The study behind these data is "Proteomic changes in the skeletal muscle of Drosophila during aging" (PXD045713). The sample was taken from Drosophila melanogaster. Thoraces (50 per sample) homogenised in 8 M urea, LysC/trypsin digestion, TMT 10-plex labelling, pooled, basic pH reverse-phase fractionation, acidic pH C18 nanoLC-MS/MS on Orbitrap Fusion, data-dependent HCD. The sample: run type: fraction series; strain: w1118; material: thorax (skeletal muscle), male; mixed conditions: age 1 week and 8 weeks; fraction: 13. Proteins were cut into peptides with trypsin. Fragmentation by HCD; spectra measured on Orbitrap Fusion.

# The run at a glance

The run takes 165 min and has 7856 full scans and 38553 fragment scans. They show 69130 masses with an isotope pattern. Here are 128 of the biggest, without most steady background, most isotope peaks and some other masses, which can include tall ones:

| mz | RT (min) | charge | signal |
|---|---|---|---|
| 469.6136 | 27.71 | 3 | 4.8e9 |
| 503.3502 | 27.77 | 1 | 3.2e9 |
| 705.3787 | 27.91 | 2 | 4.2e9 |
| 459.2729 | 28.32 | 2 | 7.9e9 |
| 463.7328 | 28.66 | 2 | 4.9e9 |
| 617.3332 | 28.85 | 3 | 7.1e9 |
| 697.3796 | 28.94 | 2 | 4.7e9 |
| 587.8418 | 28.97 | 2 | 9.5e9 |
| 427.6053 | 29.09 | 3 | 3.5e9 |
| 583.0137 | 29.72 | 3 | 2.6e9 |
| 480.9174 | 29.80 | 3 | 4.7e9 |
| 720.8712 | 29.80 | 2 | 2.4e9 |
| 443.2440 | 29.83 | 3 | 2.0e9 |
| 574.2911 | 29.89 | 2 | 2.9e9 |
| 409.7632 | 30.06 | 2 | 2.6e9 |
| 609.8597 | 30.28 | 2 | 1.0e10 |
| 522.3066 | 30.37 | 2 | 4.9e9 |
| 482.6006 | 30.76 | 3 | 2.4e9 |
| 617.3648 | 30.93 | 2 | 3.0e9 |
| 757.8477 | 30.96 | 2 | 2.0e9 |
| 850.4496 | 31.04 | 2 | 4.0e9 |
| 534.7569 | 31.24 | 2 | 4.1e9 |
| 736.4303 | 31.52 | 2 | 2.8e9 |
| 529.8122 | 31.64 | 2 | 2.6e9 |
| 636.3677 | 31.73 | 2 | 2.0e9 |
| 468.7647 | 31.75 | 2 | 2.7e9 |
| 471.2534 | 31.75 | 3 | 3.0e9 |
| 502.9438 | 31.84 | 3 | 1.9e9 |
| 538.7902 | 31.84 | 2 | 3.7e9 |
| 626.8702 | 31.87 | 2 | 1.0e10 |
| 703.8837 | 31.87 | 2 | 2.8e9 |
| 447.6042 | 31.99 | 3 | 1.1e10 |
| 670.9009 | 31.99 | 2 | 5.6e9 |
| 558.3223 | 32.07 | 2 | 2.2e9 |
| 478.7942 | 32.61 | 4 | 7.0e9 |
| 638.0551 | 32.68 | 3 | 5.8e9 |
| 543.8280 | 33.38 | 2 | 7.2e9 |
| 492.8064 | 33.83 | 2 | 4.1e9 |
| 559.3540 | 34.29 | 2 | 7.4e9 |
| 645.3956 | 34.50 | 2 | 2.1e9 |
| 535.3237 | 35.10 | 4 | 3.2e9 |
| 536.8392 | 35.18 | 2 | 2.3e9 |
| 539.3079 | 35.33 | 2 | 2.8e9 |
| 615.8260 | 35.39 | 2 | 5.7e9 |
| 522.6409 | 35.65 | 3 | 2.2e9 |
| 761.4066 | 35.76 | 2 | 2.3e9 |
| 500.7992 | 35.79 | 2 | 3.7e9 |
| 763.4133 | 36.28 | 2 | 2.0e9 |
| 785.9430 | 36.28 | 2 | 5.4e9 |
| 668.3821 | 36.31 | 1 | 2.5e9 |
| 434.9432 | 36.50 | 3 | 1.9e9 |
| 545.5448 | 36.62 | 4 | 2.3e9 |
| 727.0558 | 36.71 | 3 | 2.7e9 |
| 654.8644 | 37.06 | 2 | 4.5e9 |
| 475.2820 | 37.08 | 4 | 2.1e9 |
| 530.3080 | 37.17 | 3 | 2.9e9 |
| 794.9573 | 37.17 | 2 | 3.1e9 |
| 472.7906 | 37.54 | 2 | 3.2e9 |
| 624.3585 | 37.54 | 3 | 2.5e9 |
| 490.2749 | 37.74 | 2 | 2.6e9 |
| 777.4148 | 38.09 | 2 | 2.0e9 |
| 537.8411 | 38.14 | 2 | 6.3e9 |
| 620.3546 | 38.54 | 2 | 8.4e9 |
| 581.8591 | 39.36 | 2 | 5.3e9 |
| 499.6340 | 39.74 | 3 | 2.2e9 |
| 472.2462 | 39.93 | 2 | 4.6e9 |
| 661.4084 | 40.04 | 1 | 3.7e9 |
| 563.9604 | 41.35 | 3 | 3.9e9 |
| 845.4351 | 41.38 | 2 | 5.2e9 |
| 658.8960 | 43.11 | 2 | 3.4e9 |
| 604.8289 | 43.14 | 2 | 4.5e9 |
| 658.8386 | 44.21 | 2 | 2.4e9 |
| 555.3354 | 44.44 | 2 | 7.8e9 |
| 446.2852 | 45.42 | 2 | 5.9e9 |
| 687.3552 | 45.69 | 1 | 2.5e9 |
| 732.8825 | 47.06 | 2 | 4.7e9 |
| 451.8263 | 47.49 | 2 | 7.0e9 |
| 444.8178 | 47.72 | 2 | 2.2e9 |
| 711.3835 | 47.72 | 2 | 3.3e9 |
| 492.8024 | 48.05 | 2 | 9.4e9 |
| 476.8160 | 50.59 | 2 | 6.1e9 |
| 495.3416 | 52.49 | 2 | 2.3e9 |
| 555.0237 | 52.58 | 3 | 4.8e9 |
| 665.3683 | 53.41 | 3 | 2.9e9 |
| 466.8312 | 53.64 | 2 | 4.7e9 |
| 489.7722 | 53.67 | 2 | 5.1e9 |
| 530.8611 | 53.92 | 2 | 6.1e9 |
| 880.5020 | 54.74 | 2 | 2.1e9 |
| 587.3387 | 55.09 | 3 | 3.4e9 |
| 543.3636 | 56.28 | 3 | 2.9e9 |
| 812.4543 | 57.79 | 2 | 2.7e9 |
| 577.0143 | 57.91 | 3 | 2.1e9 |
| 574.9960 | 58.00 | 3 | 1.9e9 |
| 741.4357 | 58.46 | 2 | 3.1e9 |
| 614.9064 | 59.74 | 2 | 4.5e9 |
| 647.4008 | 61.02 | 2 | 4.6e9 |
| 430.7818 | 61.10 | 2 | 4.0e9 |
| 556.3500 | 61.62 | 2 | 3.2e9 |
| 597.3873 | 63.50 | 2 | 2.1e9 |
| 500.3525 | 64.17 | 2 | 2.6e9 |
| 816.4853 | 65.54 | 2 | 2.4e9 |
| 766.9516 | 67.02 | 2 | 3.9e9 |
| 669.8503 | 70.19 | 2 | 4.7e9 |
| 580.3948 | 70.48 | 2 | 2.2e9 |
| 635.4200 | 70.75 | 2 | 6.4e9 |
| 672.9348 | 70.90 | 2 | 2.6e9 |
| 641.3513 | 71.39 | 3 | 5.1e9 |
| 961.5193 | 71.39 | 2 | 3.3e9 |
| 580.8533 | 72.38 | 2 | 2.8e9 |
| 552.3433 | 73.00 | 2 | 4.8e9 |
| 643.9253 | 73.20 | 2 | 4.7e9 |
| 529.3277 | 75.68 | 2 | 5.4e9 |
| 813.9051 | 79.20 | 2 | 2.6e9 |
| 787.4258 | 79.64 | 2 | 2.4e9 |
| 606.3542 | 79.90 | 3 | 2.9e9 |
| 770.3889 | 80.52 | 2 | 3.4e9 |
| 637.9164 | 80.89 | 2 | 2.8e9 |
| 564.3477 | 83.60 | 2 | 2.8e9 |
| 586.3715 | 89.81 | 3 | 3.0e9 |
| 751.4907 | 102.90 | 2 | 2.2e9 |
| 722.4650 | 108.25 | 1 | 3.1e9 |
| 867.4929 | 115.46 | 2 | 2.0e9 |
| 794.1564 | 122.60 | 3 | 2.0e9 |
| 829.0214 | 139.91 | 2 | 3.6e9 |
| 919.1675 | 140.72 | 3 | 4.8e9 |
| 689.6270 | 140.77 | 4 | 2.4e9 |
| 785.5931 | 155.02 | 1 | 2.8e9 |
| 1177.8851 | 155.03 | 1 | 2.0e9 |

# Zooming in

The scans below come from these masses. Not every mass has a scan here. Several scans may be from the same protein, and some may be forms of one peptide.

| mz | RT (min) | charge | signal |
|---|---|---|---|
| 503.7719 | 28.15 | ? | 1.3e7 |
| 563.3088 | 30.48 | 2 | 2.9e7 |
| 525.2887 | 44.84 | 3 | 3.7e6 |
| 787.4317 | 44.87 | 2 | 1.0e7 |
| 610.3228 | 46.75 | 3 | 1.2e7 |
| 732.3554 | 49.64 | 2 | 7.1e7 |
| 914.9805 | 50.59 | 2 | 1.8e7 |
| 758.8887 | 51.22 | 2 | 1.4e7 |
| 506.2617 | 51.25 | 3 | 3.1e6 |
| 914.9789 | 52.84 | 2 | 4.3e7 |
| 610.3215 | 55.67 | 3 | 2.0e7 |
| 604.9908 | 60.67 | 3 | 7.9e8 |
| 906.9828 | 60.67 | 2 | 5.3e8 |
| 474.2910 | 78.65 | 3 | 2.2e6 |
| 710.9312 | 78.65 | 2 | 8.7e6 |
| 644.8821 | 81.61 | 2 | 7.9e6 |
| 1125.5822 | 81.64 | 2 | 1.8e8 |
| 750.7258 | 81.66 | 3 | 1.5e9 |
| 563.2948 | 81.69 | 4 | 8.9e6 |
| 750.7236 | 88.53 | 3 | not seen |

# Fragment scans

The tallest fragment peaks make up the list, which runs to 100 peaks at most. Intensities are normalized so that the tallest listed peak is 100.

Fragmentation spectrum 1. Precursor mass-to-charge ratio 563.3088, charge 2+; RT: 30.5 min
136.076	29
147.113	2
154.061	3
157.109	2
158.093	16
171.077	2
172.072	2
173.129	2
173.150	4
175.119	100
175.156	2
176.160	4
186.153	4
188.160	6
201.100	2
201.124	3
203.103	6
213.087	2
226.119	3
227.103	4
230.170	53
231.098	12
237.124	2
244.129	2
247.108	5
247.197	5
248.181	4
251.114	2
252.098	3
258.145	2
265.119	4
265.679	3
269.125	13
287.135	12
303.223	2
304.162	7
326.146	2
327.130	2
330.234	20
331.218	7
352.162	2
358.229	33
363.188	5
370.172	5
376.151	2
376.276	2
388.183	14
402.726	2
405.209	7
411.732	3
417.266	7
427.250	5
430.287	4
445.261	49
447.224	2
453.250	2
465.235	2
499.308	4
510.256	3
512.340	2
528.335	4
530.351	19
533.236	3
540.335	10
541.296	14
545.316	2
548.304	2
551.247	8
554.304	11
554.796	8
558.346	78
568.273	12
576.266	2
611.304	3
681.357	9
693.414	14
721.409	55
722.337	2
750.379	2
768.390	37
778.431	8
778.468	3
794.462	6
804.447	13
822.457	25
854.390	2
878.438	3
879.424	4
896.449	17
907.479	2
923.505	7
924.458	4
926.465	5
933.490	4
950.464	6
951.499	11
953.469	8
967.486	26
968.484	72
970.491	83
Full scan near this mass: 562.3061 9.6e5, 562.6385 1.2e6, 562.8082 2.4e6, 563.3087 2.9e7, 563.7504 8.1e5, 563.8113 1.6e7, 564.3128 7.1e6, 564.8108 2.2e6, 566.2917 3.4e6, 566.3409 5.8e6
Best hit: [+229.1629]-QSIYTER, more likely than not
Peaks accounted for:
Imm-Y 136.076
y1-H2O 157.109
y1-NH3 158.093
int. SI-CO 173.129
y1 175.119
int. SI 201.124
int. TE-CO 203.103
int. TE-H2O 213.087
intact tag 230.170
int. TE 231.098
int. YT-CO 237.124
int. YT-H2O 247.108
int. YT 265.119
y2-NH3 287.135
y2 304.162
a1 330.234
b1 358.229
y3-NH3 388.183
y3 405.209
a2 417.266
b2-H2O 427.250
b2 445.261
int. SIYT 465.235
a3 530.351
b3-H2O 540.335
y4-NH3 551.247
precursor-H2O^2+ 554.304
precursor-NH3^2+ 554.796
b3 558.346
y4 568.273
y5 681.357
a4 693.414
b4 721.409
y6-H2O 750.379
y6 768.390
a5 794.462
b5-H2O 804.447
b5 822.457
a6 923.505
b6-H2O 933.490
b6 951.499

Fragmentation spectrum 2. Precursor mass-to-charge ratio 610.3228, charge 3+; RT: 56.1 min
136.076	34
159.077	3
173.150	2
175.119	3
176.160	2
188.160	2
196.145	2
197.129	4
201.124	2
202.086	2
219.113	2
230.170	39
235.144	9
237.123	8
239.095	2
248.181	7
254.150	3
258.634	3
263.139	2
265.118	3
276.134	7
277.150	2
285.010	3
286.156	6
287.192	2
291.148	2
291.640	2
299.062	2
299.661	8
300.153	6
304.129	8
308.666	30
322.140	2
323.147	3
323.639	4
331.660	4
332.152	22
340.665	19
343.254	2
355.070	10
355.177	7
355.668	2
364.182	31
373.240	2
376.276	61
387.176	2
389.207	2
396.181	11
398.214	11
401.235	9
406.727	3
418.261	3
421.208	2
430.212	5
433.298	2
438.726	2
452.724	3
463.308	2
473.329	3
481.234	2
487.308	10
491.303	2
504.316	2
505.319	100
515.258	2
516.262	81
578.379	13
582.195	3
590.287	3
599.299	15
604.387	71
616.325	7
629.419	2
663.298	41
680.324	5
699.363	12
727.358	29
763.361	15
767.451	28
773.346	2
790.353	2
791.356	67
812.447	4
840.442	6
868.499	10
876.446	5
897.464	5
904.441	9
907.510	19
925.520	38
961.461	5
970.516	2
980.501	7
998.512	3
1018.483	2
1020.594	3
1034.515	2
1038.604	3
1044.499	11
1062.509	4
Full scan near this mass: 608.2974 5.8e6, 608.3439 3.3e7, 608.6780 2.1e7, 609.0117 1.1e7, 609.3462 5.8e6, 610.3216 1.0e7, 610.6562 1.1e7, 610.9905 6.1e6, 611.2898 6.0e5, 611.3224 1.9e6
Best hit: [+229.1629]-GNDM[+15.9949]QIGTYVEK[+229.1629], almost certain
Peaks accounted for:
Imm-Y 136.076
int. GT 159.077
intact tag 230.170
int. YV-CO 235.144
int. TY-CO 237.123
int. YV 263.139
int. TY 265.118
b1 287.192
int. GTY-H2O 304.129
int. GTY 322.140
a2 373.240
y1 376.276
b2 401.235
int. GTYV 421.208
y2-H2O 487.308
y2 505.319
b3 516.262
b4-CH4SO 599.299
y3 604.387
b4 663.298
b5-CH4SO 727.358
a5 763.361
y4 767.451
b5-H2O 773.346
b5 791.356
b6-CH4SO 840.442
y5 868.499
a6 876.446
b7-CH4SO 897.464
b6 904.441
y6-H2O 907.510
y6 925.520
b7 961.461
b8-CH4SO 998.512
y7-H2O 1020.594
a8 1034.515
y7 1038.604
b8-H2O 1044.499
b8 1062.509

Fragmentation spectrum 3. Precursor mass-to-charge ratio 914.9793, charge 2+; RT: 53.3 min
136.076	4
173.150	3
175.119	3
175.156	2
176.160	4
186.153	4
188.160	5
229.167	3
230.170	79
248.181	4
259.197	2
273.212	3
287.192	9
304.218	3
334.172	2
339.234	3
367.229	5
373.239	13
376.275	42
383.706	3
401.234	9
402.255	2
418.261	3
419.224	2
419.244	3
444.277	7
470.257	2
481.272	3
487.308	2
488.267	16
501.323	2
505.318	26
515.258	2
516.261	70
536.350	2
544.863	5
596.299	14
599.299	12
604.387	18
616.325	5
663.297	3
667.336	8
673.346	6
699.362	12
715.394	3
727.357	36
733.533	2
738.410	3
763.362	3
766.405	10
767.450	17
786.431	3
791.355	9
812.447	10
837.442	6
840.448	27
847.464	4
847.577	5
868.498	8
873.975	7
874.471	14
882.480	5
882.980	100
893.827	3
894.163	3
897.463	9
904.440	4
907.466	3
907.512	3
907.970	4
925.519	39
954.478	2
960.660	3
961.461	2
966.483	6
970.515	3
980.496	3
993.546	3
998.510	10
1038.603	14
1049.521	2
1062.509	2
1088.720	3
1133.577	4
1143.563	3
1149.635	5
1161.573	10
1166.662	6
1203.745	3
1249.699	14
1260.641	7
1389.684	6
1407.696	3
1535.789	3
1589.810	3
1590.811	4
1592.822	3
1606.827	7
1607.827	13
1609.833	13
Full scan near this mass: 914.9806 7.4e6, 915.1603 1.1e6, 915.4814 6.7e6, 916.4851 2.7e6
Same neutral mass as scan 2, at another charge, but 3 min earlier. Shared peaks include scan 2's b8, y1, y2, y3, y4, y5, y6 and y7.
Best hit: [+229.1629]-GNDM[+15.9949]QIGTYVEK[+229.1629], almost certain
Peaks accounted for:
Imm-Y 136.076
intact tag 230.170
a1 259.197
b1 287.192
a2 373.239
y1 376.275
b2 401.234
y2-H2O 487.308
a3 488.267
y2 505.318
b3 516.261
b4-CH4SO 599.299
y3 604.387
b4 663.297
b5-CH4SO 727.357
a5 763.362
y4 767.450
b5 791.355
y5 868.498
precursor-CH4SO^2+ 882.980
b7-CH4SO 897.463
b6 904.440
y6-H2O 907.512
y6 925.519
b7 961.461
b8-CH4SO 998.510
y7 1038.603
b8 1062.509
y8-NH3 1149.635
b9-CH4SO 1161.573
y8 1166.662
y9-CH4SO 1249.699
b10-CH4SO 1260.641
b11-CH4SO 1389.684

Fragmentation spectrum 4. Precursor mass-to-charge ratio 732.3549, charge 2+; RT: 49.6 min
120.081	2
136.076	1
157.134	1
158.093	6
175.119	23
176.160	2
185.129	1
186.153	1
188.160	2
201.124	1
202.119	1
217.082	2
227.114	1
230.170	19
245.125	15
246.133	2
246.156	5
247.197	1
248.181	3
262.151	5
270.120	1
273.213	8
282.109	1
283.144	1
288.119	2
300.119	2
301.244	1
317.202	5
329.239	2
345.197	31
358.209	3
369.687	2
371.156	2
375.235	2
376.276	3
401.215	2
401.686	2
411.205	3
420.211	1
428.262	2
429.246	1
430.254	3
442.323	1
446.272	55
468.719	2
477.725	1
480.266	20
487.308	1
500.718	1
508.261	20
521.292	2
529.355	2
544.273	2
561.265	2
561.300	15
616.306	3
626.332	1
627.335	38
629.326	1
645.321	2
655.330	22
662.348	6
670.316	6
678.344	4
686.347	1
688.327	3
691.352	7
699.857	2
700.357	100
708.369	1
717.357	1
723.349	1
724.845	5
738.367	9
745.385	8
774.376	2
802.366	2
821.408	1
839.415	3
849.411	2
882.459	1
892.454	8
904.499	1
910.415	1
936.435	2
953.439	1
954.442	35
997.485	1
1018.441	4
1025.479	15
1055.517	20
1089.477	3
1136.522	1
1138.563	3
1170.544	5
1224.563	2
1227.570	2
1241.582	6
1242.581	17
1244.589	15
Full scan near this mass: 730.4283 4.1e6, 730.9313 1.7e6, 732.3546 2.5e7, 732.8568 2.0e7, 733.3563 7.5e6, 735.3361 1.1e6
Best hit: [+229.1629]-DYFM[+15.9949]TDAISR, almost certain
Peaks accounted for:
Imm-F 120.081
Imm-Y 136.076
int. AI-CO 157.134
y1-NH3 158.093
y1 175.119
int. AI 185.129
int. IS 201.124
int. TD 217.082
intact tag 230.170
y2-NH3 245.125
y2 262.151
int. TDA 288.119
a1 317.202
b1 345.197
y3-NH3 358.209
y3 375.235
y4-H2O 428.262
y4-NH3 429.246
y4 446.272
a2 480.266
b2 508.261
y5-NH3 544.273
y5 561.300
a3 627.335
y6-NH3 645.321
b3 655.330
y6 662.348
precursor-CH4SO^2+ 700.357
precursor-H2O^2+ 723.349
b4-CH4SO 738.367
y7-CH4SO 745.385
a4 774.376
b4 802.366
b5-CH4SO 839.415
y8-CH4SO 892.454
b6-CH4SO 954.442
b6 1018.441
b7-CH4SO 1025.479
y9-CH4SO 1055.517
b7 1089.477
b8-CH4SO 1138.563
Likely co-fragmented peptide: [+229.1629]-VLSPYDAEDAR, 2+, precursor 732.88. Ions: y2 246.156, b2 442.323, b3 529.355, y5 561.265, b6 904.499, y10 1136.522

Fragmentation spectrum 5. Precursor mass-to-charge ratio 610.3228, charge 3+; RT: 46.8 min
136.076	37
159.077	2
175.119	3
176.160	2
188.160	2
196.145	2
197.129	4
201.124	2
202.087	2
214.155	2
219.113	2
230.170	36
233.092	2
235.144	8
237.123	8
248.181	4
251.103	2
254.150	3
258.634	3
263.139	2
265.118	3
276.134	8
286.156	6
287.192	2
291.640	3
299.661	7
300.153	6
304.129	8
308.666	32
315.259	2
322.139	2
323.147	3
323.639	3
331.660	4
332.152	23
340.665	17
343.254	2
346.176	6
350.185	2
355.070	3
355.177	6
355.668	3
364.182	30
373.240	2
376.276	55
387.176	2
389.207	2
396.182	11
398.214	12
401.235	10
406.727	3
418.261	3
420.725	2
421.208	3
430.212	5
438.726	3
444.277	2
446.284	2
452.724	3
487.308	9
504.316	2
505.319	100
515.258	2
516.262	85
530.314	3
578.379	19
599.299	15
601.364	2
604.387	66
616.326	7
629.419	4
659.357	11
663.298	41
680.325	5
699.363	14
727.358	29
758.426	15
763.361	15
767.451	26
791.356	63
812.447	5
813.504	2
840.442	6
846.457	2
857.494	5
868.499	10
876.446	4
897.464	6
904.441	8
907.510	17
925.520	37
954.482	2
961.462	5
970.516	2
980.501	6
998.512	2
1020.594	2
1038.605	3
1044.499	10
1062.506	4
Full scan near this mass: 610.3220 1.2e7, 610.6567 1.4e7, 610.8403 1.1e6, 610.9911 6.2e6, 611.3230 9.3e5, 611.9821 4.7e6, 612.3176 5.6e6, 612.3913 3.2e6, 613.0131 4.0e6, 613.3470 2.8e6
The same precursor as scan 2, but 9 min earlier. The peaks in common include that scan's b8, y1, y2, y3, y4, y5, y6 and y7.
Best hit: [+229.1629]-GNDM[+15.9949]QIGTYVEK[+229.1629], almost certain
Peaks accounted for:
Imm-Y 136.076
int. GT 159.077
intact tag 230.170
int. YV-CO 235.144
int. TY-CO 237.123
int. YV 263.139
int. TY 265.118
b1 287.192
int. GTY-H2O 304.129
int. GTY 322.139
a2 373.240
y1 376.276
b2 401.235
int. GTYV 421.208
y2-H2O 487.308
y2 505.319
b3 516.262
b4-CH4SO 599.299
y3 604.387
b4 663.298
b5-CH4SO 727.358
a5 763.361
y4 767.451
b5 791.356
b6-CH4SO 840.442
y5 868.499
a6 876.446
b7-CH4SO 897.464
b6 904.441
y6-H2O 907.510
y6 925.520
b7 961.462
b8-CH4SO 998.512
y7-H2O 1020.594
y7 1038.605
b8-H2O 1044.499
b8 1062.506

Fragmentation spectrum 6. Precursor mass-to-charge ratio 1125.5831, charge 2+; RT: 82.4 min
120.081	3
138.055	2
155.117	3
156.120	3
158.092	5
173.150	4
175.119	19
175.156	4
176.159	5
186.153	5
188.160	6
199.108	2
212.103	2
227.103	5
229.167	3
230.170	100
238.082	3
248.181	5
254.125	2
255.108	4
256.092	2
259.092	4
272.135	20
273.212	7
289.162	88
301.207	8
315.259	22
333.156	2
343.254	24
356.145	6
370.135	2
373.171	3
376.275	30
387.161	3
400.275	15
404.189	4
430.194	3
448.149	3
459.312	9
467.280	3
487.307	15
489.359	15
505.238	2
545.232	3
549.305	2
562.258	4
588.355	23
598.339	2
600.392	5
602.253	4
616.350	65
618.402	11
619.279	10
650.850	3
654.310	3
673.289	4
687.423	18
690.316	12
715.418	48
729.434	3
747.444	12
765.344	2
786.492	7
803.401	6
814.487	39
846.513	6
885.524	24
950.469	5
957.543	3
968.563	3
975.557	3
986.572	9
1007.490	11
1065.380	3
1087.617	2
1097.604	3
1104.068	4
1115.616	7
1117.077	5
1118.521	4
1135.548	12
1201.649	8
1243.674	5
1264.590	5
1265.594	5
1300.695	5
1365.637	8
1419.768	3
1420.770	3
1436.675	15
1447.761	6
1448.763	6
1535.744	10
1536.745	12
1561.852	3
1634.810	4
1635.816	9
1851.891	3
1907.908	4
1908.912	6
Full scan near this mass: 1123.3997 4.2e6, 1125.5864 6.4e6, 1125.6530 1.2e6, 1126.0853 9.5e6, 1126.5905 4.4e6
Best hit: [+229.1629]-LGSEVVATEQGFIAGGTDNR, almost certain
Peaks accounted for:
Imm-F 120.081
y1-NH3 158.092
y1 175.119
intact tag 230.170
y2-NH3 272.135
y2 289.162
a1 315.259
int. QGF 333.156
b1 343.254
int. GSEV 373.171
y3-NH3 387.161
b2 400.275
y3 404.189
int. ATEQ 430.194
a3 459.312
b3 487.307
y4 505.238
y5-NH3 545.232
y5 562.258
a4 588.355
b4-H2O 598.339
y6-NH3 602.253
b4 616.350
y6 619.279
y7-NH3 673.289
a5 687.423
y7 690.316
b5 715.418
a6 786.492
y8 803.401
b6 814.487
b7 885.524
y9 950.469
b8-H2O 968.563
b8 986.572
y10 1007.490
a9 1087.617
b9-H2O 1097.604
b9 1115.616
precursor-NH3^2+ 1117.077
y11-NH3 1118.521
y11 1135.548
b10 1243.674
y12 1264.590
y12 iso1 1265.594
b11 1300.695
y13 1365.637
a12 1419.768
a12 iso1 1420.770
y14 1436.675
b12 1447.761
b12 iso1 1448.763
y15 1535.744
y15 iso1 1536.745
y16 1634.810
y19 1907.908
y19 iso1 1908.912

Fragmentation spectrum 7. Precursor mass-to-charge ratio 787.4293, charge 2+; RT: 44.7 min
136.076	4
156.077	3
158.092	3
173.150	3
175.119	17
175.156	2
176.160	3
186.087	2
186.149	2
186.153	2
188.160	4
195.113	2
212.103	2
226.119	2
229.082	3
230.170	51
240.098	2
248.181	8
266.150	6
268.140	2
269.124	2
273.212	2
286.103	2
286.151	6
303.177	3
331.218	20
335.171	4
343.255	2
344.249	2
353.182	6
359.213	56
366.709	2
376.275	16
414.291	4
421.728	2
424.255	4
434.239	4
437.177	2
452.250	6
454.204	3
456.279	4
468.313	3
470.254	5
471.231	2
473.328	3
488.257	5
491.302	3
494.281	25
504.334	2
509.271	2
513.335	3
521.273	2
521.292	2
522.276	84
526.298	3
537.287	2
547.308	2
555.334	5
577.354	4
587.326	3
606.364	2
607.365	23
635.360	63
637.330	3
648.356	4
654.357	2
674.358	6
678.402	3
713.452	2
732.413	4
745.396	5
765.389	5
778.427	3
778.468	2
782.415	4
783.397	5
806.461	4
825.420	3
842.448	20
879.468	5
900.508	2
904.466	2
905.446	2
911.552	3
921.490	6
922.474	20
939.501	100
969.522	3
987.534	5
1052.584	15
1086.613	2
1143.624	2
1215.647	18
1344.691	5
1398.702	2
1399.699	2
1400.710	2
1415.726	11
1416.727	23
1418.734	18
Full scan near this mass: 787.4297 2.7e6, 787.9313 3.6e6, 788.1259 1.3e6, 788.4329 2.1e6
Best hit: [+229.1629]-EYLPPASVGQQR, almost certain
Peaks accounted for:
Imm-Y 136.076
y1-NH3 158.092
y1 175.119
int. GQ 186.087
int. PP 195.113
intact tag 230.170
int. PPA 266.150
y2-NH3 286.151
y2 303.177
a1 331.218
int. PPAS 353.182
b1 359.213
y8^2+ 421.728
int. PPASV 452.250
y9^2+ 470.254
y4-NH3 471.231
y4 488.257
a2 494.281
int. PPASVG 509.271
b2 522.276
y5 587.326
a3 607.365
b3 635.360
y6 674.358
b4 732.413
y7 745.396
precursor-H2O^2+ 778.427
y8-NH3 825.420
y8 842.448
b6 900.508
y9-H2O 921.490
y9-NH3 922.474
y9 939.501
b7-H2O 969.522
b7 987.534
y10 1052.584
b8 1086.613
b9 1143.624
y11 1215.647

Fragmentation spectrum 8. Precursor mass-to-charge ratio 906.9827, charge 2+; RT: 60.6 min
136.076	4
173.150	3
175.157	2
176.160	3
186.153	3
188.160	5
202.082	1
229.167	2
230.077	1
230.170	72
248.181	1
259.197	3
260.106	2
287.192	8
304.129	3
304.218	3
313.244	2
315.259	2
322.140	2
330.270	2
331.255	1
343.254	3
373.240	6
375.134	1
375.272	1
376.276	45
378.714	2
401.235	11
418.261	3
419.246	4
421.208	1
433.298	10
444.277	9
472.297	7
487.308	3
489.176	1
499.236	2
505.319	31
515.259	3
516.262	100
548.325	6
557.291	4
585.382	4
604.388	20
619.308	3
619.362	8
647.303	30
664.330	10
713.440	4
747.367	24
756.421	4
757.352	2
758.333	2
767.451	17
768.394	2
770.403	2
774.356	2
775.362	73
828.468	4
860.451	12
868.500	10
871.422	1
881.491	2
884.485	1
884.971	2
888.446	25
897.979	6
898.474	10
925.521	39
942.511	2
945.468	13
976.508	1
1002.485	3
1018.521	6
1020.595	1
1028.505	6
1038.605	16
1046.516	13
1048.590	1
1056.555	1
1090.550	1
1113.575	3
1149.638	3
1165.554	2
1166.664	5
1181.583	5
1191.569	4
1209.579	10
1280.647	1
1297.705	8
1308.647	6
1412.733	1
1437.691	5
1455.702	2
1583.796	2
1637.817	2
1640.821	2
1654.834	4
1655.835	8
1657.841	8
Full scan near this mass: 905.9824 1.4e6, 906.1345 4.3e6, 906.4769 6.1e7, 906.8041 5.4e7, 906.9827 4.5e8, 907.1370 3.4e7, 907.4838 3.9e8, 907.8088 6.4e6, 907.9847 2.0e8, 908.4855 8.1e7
Compared with scan 3, the neutral mass is about 15.99 Da lighter. The peaks in common include scan 3's y1, y2, y3, y4, y5, y6, y7 and y8. Shifted by that mass: scan 3's b4 to 647.303, b5 to 775.362, b6 to 888.446, b7 to 945.468, b8 to 1046.516.
Best hit: [+229.1629]-GNDMQIGTYVEK[+229.1629], almost certain
Peaks accounted for:
Imm-Y 136.076
int. ND-CO 202.082
int. ND 230.077
intact tag 230.170
a1 259.197
int. MQ 260.106
b1 287.192
int. GTY-H2O 304.129
int. GTY 322.140
a2 373.240
int. DMQ 375.134
y1 376.276
b2 401.235
int. GTYV 421.208
y2-H2O 487.308
int. NDMQ 489.176
b3-NH3 499.236
y2 505.319
b3 516.262
y3 604.388
a4 619.308
b4 647.303
a5 747.367
b5-H2O 757.352
b5-NH3 758.333
y4 767.451
b5 775.362
a6 860.451
y5 868.500
b6-NH3 871.422
b6 888.446
precursor-H2O^2+ 897.979
precursor-NH3^2+ 898.474
y6 925.521
b7 945.468
a8 1018.521
y7-H2O 1020.595
b8-H2O 1028.505
y7 1038.605
b8 1046.516
y8-NH3 1149.638
y8 1166.664
a9 1181.583
b9-H2O 1191.569
b9 1209.579
a10 1280.647
y9 1297.705
b10 1308.647
y10 1412.733
b11 1437.691

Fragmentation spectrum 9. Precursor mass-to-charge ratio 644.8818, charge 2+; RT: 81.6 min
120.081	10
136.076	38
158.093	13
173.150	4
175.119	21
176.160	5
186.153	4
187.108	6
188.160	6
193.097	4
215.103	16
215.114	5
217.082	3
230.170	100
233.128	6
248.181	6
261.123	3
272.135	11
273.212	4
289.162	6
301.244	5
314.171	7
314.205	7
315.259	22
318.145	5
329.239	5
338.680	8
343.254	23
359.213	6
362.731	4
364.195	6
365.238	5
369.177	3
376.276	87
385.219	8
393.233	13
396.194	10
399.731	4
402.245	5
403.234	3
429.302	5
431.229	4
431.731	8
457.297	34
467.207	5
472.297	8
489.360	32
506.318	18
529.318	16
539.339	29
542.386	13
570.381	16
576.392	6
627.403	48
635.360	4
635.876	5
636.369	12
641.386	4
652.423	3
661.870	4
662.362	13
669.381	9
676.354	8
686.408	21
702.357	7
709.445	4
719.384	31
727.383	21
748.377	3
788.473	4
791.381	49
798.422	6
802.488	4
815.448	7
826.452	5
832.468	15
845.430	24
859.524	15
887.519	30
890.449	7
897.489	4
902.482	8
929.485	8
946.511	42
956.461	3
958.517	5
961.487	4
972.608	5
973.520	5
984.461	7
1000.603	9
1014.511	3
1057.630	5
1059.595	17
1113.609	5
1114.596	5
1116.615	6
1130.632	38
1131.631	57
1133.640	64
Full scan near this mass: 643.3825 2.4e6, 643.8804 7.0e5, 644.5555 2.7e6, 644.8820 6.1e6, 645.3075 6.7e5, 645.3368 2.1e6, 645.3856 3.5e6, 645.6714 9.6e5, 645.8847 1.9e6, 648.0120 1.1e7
Best hit: [+229.1629]-LNLGPYLGGR, almost certain
Peaks accounted for:
Imm-Y 136.076
y1-NH3 158.093
y1 175.119
y2-NH3 215.114
intact tag 230.170
y3-NH3 272.135
y3 289.162
a1 315.259
int. GPY 318.145
b1 343.254
y4-NH3 385.219
y4 402.245
a2 429.302
int. LGPY 431.229
b2 457.297
a3 542.386
b3 570.381
b4 627.403
precursor-H2O^2+ 635.876
precursor-NH3^2+ 636.369
y6 662.362
y7-NH3 702.357
y7 719.384
y8-NH3 815.448
y8 832.468
a6 859.524
b6 887.519
y9-NH3 929.485
y9 946.511
a7 972.608
b7 1000.603
b8 1057.630

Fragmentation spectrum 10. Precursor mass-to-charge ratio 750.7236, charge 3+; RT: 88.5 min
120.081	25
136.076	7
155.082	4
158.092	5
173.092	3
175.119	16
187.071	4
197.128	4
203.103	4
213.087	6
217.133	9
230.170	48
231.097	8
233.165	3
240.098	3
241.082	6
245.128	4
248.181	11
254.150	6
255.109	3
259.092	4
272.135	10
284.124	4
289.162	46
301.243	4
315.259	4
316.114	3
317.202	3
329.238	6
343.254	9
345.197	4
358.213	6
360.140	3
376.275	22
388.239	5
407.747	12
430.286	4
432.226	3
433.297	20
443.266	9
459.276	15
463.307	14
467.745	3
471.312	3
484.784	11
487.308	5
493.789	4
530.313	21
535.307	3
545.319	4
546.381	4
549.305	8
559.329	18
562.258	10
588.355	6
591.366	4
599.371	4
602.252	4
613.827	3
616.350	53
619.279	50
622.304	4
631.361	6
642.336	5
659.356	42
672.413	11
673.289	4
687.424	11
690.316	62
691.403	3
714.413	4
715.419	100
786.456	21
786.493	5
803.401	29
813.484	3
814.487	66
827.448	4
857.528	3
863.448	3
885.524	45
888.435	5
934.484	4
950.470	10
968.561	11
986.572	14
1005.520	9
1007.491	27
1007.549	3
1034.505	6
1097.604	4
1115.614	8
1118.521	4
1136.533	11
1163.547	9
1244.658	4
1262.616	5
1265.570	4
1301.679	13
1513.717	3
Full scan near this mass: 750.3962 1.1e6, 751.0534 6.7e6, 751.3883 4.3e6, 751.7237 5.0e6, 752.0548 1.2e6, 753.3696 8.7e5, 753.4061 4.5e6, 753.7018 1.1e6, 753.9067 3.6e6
Same neutral mass as scan 6, in a different charge state, but 6 min later. Shared peaks include scan 6's y1, y2, y5, y6, y7, y8, y9 and y10.
Best hit: [+229.1629]-LGSEVVATEQGFIAGGTDNR, almost certain
Peaks accounted for:
Imm-F 120.081
int. AT-H2O 155.082
y1-NH3 158.092
int. AT 173.092
y1 175.119
int. TE-CO 203.103
int. TE-H2O 213.087
intact tag 230.170
int. TE 231.097
y2-NH3 272.135
y2 289.162
a1 315.259
b1 343.254
b3 487.308
y5 562.258
a4 588.355
y6-NH3 602.252
b4 616.350
y6 619.279
y7-NH3 673.289
a5 687.424
y7 690.316
b5 715.419
a6 786.493
y8 803.401
b6 814.487
a7 857.528
b7 885.524
y9 950.470
b8-H2O 968.561
b8 986.572
y10 1007.491
b9-H2O 1097.604
b9 1115.614
y11-NH3 1118.521

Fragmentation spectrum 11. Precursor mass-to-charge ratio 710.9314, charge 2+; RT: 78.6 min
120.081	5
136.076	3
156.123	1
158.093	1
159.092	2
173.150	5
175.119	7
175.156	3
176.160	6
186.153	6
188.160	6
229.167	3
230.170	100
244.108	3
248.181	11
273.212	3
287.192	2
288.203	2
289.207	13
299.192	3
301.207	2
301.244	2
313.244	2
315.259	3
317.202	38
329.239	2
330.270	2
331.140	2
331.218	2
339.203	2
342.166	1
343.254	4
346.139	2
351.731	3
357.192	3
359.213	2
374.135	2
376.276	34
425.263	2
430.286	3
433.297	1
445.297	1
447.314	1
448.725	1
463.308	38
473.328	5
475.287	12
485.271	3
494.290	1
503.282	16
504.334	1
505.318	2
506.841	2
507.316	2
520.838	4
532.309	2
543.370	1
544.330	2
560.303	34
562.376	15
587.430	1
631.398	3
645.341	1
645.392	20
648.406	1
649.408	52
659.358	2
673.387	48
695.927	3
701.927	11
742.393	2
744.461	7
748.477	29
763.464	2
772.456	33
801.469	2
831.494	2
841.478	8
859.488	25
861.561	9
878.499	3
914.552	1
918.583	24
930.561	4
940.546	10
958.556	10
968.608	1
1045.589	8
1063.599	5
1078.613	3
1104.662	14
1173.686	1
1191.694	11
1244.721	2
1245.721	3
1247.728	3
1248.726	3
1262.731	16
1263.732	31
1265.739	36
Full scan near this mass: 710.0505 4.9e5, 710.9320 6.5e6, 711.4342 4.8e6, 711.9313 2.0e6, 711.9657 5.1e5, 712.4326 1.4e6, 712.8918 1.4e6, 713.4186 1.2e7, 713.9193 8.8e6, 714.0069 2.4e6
Best hit: [+229.1629]-SWGLVSVSK[+229.1629], almost certain
Peaks accounted for:
Imm-W 159.092
intact tag 230.170
int. WG 244.108
a1 289.207
b1 317.202
int. WGL 357.192
y1 376.276
y2-H2O 445.297
y2 463.308
a2 475.287
b2-H2O 485.271
b2 503.282
a3 532.309
b3 560.303
y3 562.376
y4-H2O 631.398
a4 645.392
y4 649.408
b4 673.387
precursor-H2O^2+ 701.927
a5 744.461
y5 748.477
b5 772.456
a6 831.494
b6-H2O 841.478
b6 859.488
y6 861.561
y7 918.583
a7 930.561
b7-H2O 940.546
b7 958.556
b8 1045.589
y8 1104.662

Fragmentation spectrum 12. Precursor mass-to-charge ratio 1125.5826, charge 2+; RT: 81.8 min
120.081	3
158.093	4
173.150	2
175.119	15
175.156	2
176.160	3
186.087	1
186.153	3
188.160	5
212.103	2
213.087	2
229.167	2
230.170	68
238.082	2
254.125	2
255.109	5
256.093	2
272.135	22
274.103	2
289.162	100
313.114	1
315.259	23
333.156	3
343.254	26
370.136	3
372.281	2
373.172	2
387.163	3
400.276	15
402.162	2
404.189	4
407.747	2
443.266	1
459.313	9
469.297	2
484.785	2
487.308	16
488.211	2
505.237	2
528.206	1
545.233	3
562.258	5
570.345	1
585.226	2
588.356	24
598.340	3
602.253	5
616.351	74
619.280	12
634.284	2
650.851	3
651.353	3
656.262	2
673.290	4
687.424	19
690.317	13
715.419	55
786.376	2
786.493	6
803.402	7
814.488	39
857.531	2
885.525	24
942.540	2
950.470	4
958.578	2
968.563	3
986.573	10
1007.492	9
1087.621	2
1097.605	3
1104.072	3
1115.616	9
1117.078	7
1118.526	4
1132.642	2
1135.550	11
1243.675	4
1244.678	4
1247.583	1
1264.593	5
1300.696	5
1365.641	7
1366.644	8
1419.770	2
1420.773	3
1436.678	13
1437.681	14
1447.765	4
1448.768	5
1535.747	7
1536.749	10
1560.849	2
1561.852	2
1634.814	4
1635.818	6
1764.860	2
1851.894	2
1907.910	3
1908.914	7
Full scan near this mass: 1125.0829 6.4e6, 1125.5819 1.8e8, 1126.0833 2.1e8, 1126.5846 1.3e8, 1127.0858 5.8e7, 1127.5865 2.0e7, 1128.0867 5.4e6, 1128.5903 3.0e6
Same precursor as scan 6. Shared peaks include that scan's y10, y11, y12, y13, y14, y15, y16 and y19.
Best hit: [+229.1629]-LGSEVVATEQGFIAGGTDNR, almost certain
Peaks accounted for:
Imm-F 120.081
y1-NH3 158.093
y1 175.119
int. QG 186.087
intact tag 230.170
int. GSE-H2O 256.093
y2-NH3 272.135
int. GSE 274.103
y2 289.162
a1 315.259
int. QGF 333.156
b1 343.254
a2 372.281
int. GSEV 373.172
y3-NH3 387.163
b2 400.276
y3 404.189
a3 459.313
b3-H2O 469.297
b3 487.308
y4-NH3 488.211
y4 505.237
y5-NH3 545.233
y5 562.258
a4 588.356
b4-H2O 598.340
y6-NH3 602.253
b4 616.351
y6 619.280
y7-NH3 673.290
a5 687.424
y7 690.317
b5 715.419
y8-NH3 786.376
a6 786.493
y8 803.402
b6 814.488
a7 857.531
b7 885.525
y9 950.470
a8 958.578
b8-H2O 968.563
b8 986.573
y10 1007.492
a9 1087.621
b9-H2O 1097.605
b9 1115.616
precursor-NH3^2+ 1117.078
y11-NH3 1118.526
y11 1135.550
b10 1243.675
b10 iso1 1244.678
y12 1264.593
b11 1300.696
y13 1365.641
y13 iso1 1366.644
a12 1419.770
a12 iso1 1420.773
y14 1436.678
y14 iso1 1437.681
b12 1447.765
b12 iso1 1448.768
y15 1535.747
y15 iso1 1536.749
b13 1560.849
b13 iso1 1561.852
y16 1634.814
y16 iso1 1635.818
y19 1907.910
y19 iso1 1908.914

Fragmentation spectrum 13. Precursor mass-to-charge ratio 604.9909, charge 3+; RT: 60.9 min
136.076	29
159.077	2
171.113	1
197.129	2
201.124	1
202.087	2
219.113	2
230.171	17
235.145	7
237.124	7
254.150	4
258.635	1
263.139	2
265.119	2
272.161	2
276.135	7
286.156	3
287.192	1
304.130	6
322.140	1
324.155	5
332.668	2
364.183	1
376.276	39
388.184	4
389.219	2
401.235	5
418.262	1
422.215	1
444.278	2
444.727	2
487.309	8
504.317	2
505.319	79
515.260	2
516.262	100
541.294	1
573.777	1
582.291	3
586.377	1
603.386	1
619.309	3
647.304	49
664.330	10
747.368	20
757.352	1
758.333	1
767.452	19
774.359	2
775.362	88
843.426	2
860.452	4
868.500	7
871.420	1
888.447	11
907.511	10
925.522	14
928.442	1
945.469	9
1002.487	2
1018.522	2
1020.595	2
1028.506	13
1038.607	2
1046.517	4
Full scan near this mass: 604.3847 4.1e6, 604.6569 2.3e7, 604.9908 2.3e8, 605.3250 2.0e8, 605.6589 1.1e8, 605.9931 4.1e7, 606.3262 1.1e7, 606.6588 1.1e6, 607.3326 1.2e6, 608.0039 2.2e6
The same neutral mass as scan 8, in a different charge state and at about the same time. Recurring here: that scan's b7, b8, y1, y2, y4, y5, y6 and y7.
Best hit: [+229.1629]-GNDMQIGTYVEK[+229.1629], almost certain
Peaks accounted for:
Imm-Y 136.076
int. GT 159.077
int. IG 171.113
intact tag 230.171
int. YV-CO 235.145
int. TY-CO 237.124
int. IGT-H2O 254.150
int. YV 263.139
int. TY 265.119
int. IGT 272.161
b1 287.192
int. GTY-H2O 304.130
int. GTY 322.140
y1 376.276
b2 401.235
y2-H2O 487.309
y2 505.319
b3 516.262
y3-H2O 586.377
a4 619.309
b4 647.304
a5 747.368
b5-H2O 757.352
b5-NH3 758.333
y4 767.452
b5 775.362
a6 860.452
y5 868.500
b6-NH3 871.420
b6 888.447
y6-H2O 907.511
y6 925.522
b7-NH3 928.442
b7 945.469
a8 1018.522
y7-H2O 1020.595
b8-H2O 1028.506
y7 1038.607
b8 1046.517

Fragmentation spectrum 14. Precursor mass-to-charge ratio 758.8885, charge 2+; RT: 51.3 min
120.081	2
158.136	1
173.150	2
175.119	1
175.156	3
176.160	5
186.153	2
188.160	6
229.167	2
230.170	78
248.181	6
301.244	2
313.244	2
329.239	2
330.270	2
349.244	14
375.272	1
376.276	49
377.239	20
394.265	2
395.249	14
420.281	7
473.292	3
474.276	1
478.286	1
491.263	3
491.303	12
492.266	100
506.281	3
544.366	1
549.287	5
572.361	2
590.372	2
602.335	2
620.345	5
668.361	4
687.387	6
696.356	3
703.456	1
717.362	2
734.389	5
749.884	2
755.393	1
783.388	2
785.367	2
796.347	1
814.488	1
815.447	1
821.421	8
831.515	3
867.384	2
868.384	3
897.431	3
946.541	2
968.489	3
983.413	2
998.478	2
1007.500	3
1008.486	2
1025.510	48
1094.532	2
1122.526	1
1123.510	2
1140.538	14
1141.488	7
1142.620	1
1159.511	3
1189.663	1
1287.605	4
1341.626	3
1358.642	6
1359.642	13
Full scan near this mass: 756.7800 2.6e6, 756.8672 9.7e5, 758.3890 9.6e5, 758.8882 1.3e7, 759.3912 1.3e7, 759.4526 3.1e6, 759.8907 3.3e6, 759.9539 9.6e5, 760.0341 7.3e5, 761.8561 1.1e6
Best hit: [+229.1629]-FDGFSNEDK[+229.1629], highly likely
Peaks accounted for:
Imm-F 120.081
intact tag 230.170
a1 349.244
y1 376.276
b1 377.239
y2-H2O 473.292
y2-NH3 474.276
y2 491.303
b2 492.266
b3 549.287
y3-H2O 602.335
y3 620.345
a4 668.361
b4 696.356
y4-NH3 717.362
y4 734.389
precursor-H2O^2+ 749.884
a5 755.393
b5 783.388
y5 821.421
b6 897.431
y6 968.489
y7-H2O 1007.500
y7-NH3 1008.486
y7 1025.510
y8-H2O 1122.526
y8 1140.538

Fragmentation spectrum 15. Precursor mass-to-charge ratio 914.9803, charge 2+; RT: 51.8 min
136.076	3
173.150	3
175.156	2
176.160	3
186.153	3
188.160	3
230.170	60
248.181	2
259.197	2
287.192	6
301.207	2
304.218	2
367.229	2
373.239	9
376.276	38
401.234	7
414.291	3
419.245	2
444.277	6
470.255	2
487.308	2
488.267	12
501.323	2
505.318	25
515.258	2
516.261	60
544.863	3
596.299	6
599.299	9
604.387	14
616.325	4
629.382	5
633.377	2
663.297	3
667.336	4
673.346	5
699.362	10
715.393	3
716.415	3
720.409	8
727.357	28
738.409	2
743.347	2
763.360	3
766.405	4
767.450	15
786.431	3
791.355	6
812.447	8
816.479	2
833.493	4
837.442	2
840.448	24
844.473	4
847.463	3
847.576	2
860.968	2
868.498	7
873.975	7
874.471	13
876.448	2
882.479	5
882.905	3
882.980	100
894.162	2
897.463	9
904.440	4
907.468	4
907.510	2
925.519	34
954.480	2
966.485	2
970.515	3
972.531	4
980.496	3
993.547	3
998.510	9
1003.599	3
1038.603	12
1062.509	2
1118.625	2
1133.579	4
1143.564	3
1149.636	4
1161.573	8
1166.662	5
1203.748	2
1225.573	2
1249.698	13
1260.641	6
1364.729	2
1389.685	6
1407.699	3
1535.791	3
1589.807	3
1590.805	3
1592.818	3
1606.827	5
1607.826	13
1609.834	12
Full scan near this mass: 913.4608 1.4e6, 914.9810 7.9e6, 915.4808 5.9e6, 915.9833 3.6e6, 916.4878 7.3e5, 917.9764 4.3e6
The same neutral mass as scan 2, in a different charge state, but 4 min earlier. Shared peaks include scan 2's b8, y1, y2, y3, y4, y5, y6 and y7.
Best hit: [+229.1629]-GNDM[+15.9949]QIGTYVEK[+229.1629], almost certain
Peaks accounted for:
Imm-Y 136.076
intact tag 230.170
a1 259.197
b1 287.192
a2 373.239
y1 376.276
b2 401.234
y2-H2O 487.308
a3 488.267
y2 505.318
b3 516.261
b4-CH4SO 599.299
y3 604.387
b4 663.297
b5-CH4SO 727.357
a5 763.360
y4 767.450
b5 791.355
y5 868.498
a6 876.448
precursor-CH4SO^2+ 882.980
b7-CH4SO 897.463
b6 904.440
y6-H2O 907.510
y6 925.519
b8-CH4SO 998.510
y7 1038.603
b8 1062.509
y8-NH3 1149.636
b9-CH4SO 1161.573
y8 1166.662
b9 1225.573
y9-CH4SO 1249.698
b10-CH4SO 1260.641
y10-CH4SO 1364.729
b11-CH4SO 1389.685

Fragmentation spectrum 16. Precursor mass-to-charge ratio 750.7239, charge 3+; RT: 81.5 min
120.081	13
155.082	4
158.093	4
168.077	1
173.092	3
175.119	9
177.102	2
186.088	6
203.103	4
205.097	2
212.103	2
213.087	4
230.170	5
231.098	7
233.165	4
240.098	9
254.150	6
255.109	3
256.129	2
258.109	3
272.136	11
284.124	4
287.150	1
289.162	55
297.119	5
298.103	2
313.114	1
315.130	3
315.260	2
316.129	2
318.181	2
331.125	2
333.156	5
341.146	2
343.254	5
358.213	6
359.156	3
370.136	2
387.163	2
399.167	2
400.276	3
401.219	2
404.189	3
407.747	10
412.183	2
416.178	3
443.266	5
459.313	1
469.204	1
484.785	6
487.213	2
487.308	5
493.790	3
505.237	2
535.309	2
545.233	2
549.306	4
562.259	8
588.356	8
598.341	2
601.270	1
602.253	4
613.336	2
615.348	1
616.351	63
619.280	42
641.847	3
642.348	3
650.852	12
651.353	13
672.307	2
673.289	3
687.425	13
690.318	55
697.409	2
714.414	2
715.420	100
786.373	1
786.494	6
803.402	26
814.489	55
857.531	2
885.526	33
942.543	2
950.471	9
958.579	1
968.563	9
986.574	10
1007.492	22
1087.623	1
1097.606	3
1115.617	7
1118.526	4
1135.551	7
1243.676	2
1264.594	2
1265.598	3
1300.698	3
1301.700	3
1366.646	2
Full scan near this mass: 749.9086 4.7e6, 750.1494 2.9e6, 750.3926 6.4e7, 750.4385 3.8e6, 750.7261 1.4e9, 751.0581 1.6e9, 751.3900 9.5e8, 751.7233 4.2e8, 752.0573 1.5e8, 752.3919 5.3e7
The same neutral mass as scan 12, in a different charge state and at about the same time. Shared peaks include scan 12's y5, y6, y7, y8, y9, y10, y11 and y12.
Best hit: [+229.1629]-LGSEVVATEQGFIAGGTDNR, almost certain
Peaks accounted for:
Imm-F 120.081
int. AT-H2O 155.082
y1-NH3 158.093
int. AT 173.092
y1 175.119
int. GF-CO 177.102
int. QG 186.088
int. TE-CO 203.103
int. GF 205.097
int. TE-H2O 213.087
intact tag 230.170
int. TE 231.098
int. EQ-H2O 240.098
int. EQ 258.109
y2-NH3 272.136
y2 289.162
int. EQG-H2O 297.119
int. TDN-H2O 313.114
int. EQG 315.130
a1 315.260
int. GFI 318.181
int. TDN 331.125
int. QGF 333.156
int. TEQ-H2O 341.146
b1 343.254
int. TEQ 359.156
y3-NH3 387.163
b2 400.276
y3 404.189
int. TEQG 416.178
a3 459.313
b3 487.308
y4 505.237
y5-NH3 545.233
y5 562.259
a4 588.356
b4-H2O 598.341
y6-H2O 601.270
y6-NH3 602.253
b4 616.351
y6 619.280
y7-H2O 672.307
y7-NH3 673.289
a5 687.425
y7 690.318
b5-H2O 697.409
b5 715.420
y8-NH3 786.373
a6 786.494
y8 803.402
b6 814.489
a7 857.531
b7 885.526
y9 950.471
a8 958.579
b8-H2O 968.563
b8 986.574
y10 1007.492
a9 1087.623
b9-H2O 1097.606
b9 1115.617
y11-NH3 1118.526
y11 1135.551
b10 1243.676
y12 1264.594
y12 iso1 1265.598
b11 1300.698
b11 iso1 1301.700

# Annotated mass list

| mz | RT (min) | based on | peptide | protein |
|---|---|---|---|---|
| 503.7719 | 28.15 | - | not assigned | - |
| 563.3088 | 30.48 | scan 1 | [+229.1629]-QSIYTER (uncertain) | - |
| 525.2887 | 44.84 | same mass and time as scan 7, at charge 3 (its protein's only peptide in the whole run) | [+229.1629]-EYLPPASVGQQR | MIP08801p (C0PVA5) (rests on one peptide) |
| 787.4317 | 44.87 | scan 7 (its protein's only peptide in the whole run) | [+229.1629]-EYLPPASVGQQR | MIP08801p (C0PVA5) (rests on one peptide) |
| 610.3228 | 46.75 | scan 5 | [+229.1629]-GNDM[+15.9949]QIGTYVEK[+229.1629] | ND-75 |
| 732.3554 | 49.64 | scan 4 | [+229.1629]-DYFM[+15.9949]TDAISR | ND-75 |
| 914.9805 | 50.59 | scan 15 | [+229.1629]-GNDM[+15.9949]QIGTYVEK[+229.1629] | ND-75 |
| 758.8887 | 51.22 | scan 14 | [+229.1629]-FDGFSNEDK[+229.1629] | - |
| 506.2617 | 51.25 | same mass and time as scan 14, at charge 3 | [+229.1629]-FDGFSNEDK[+229.1629] | - |
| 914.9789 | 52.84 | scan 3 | [+229.1629]-GNDM[+15.9949]QIGTYVEK[+229.1629] | ND-75 |
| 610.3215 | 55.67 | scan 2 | [+229.1629]-GNDM[+15.9949]QIGTYVEK[+229.1629] | ND-75 |
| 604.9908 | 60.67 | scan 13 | [+229.1629]-GNDMQIGTYVEK[+229.1629] | ND-75 |
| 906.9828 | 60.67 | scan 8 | [+229.1629]-GNDMQIGTYVEK[+229.1629] | ND-75 |
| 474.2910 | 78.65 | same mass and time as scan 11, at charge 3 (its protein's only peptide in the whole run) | [+229.1629]-SWGLVSVSK[+229.1629] | Acyltransferase (Q7JYK2) (rests on one peptide) |
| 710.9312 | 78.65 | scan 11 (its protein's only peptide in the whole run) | [+229.1629]-SWGLVSVSK[+229.1629] | Acyltransferase (Q7JYK2) (rests on one peptide) |
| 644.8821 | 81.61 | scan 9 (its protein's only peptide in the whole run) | [+229.1629]-LNLGPYLGGR | Dup99B (rests on one peptide) |
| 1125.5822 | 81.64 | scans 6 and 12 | [+229.1629]-LGSEVVATEQGFIAGGTDNR | ND-75 |
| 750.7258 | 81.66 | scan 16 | [+229.1629]-LGSEVVATEQGFIAGGTDNR | ND-75 |
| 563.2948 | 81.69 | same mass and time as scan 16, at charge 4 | [+229.1629]-LGSEVVATEQGFIAGGTDNR | ND-75 |
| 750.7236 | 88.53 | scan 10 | [+229.1629]-LGSEVVATEQGFIAGGTDNR | ND-75 |

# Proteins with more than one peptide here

- Scans 2, 3, 4, 5, 6, 8, 10, 12, 13, 15 and 16: 3 peptides of NADH-ubiquinone oxidoreductase 75 kDa subunit, mitochondrial (ND-75, Q94511). These scans cover residues 215-226, 374-393 and 695-704 of its 731 residues.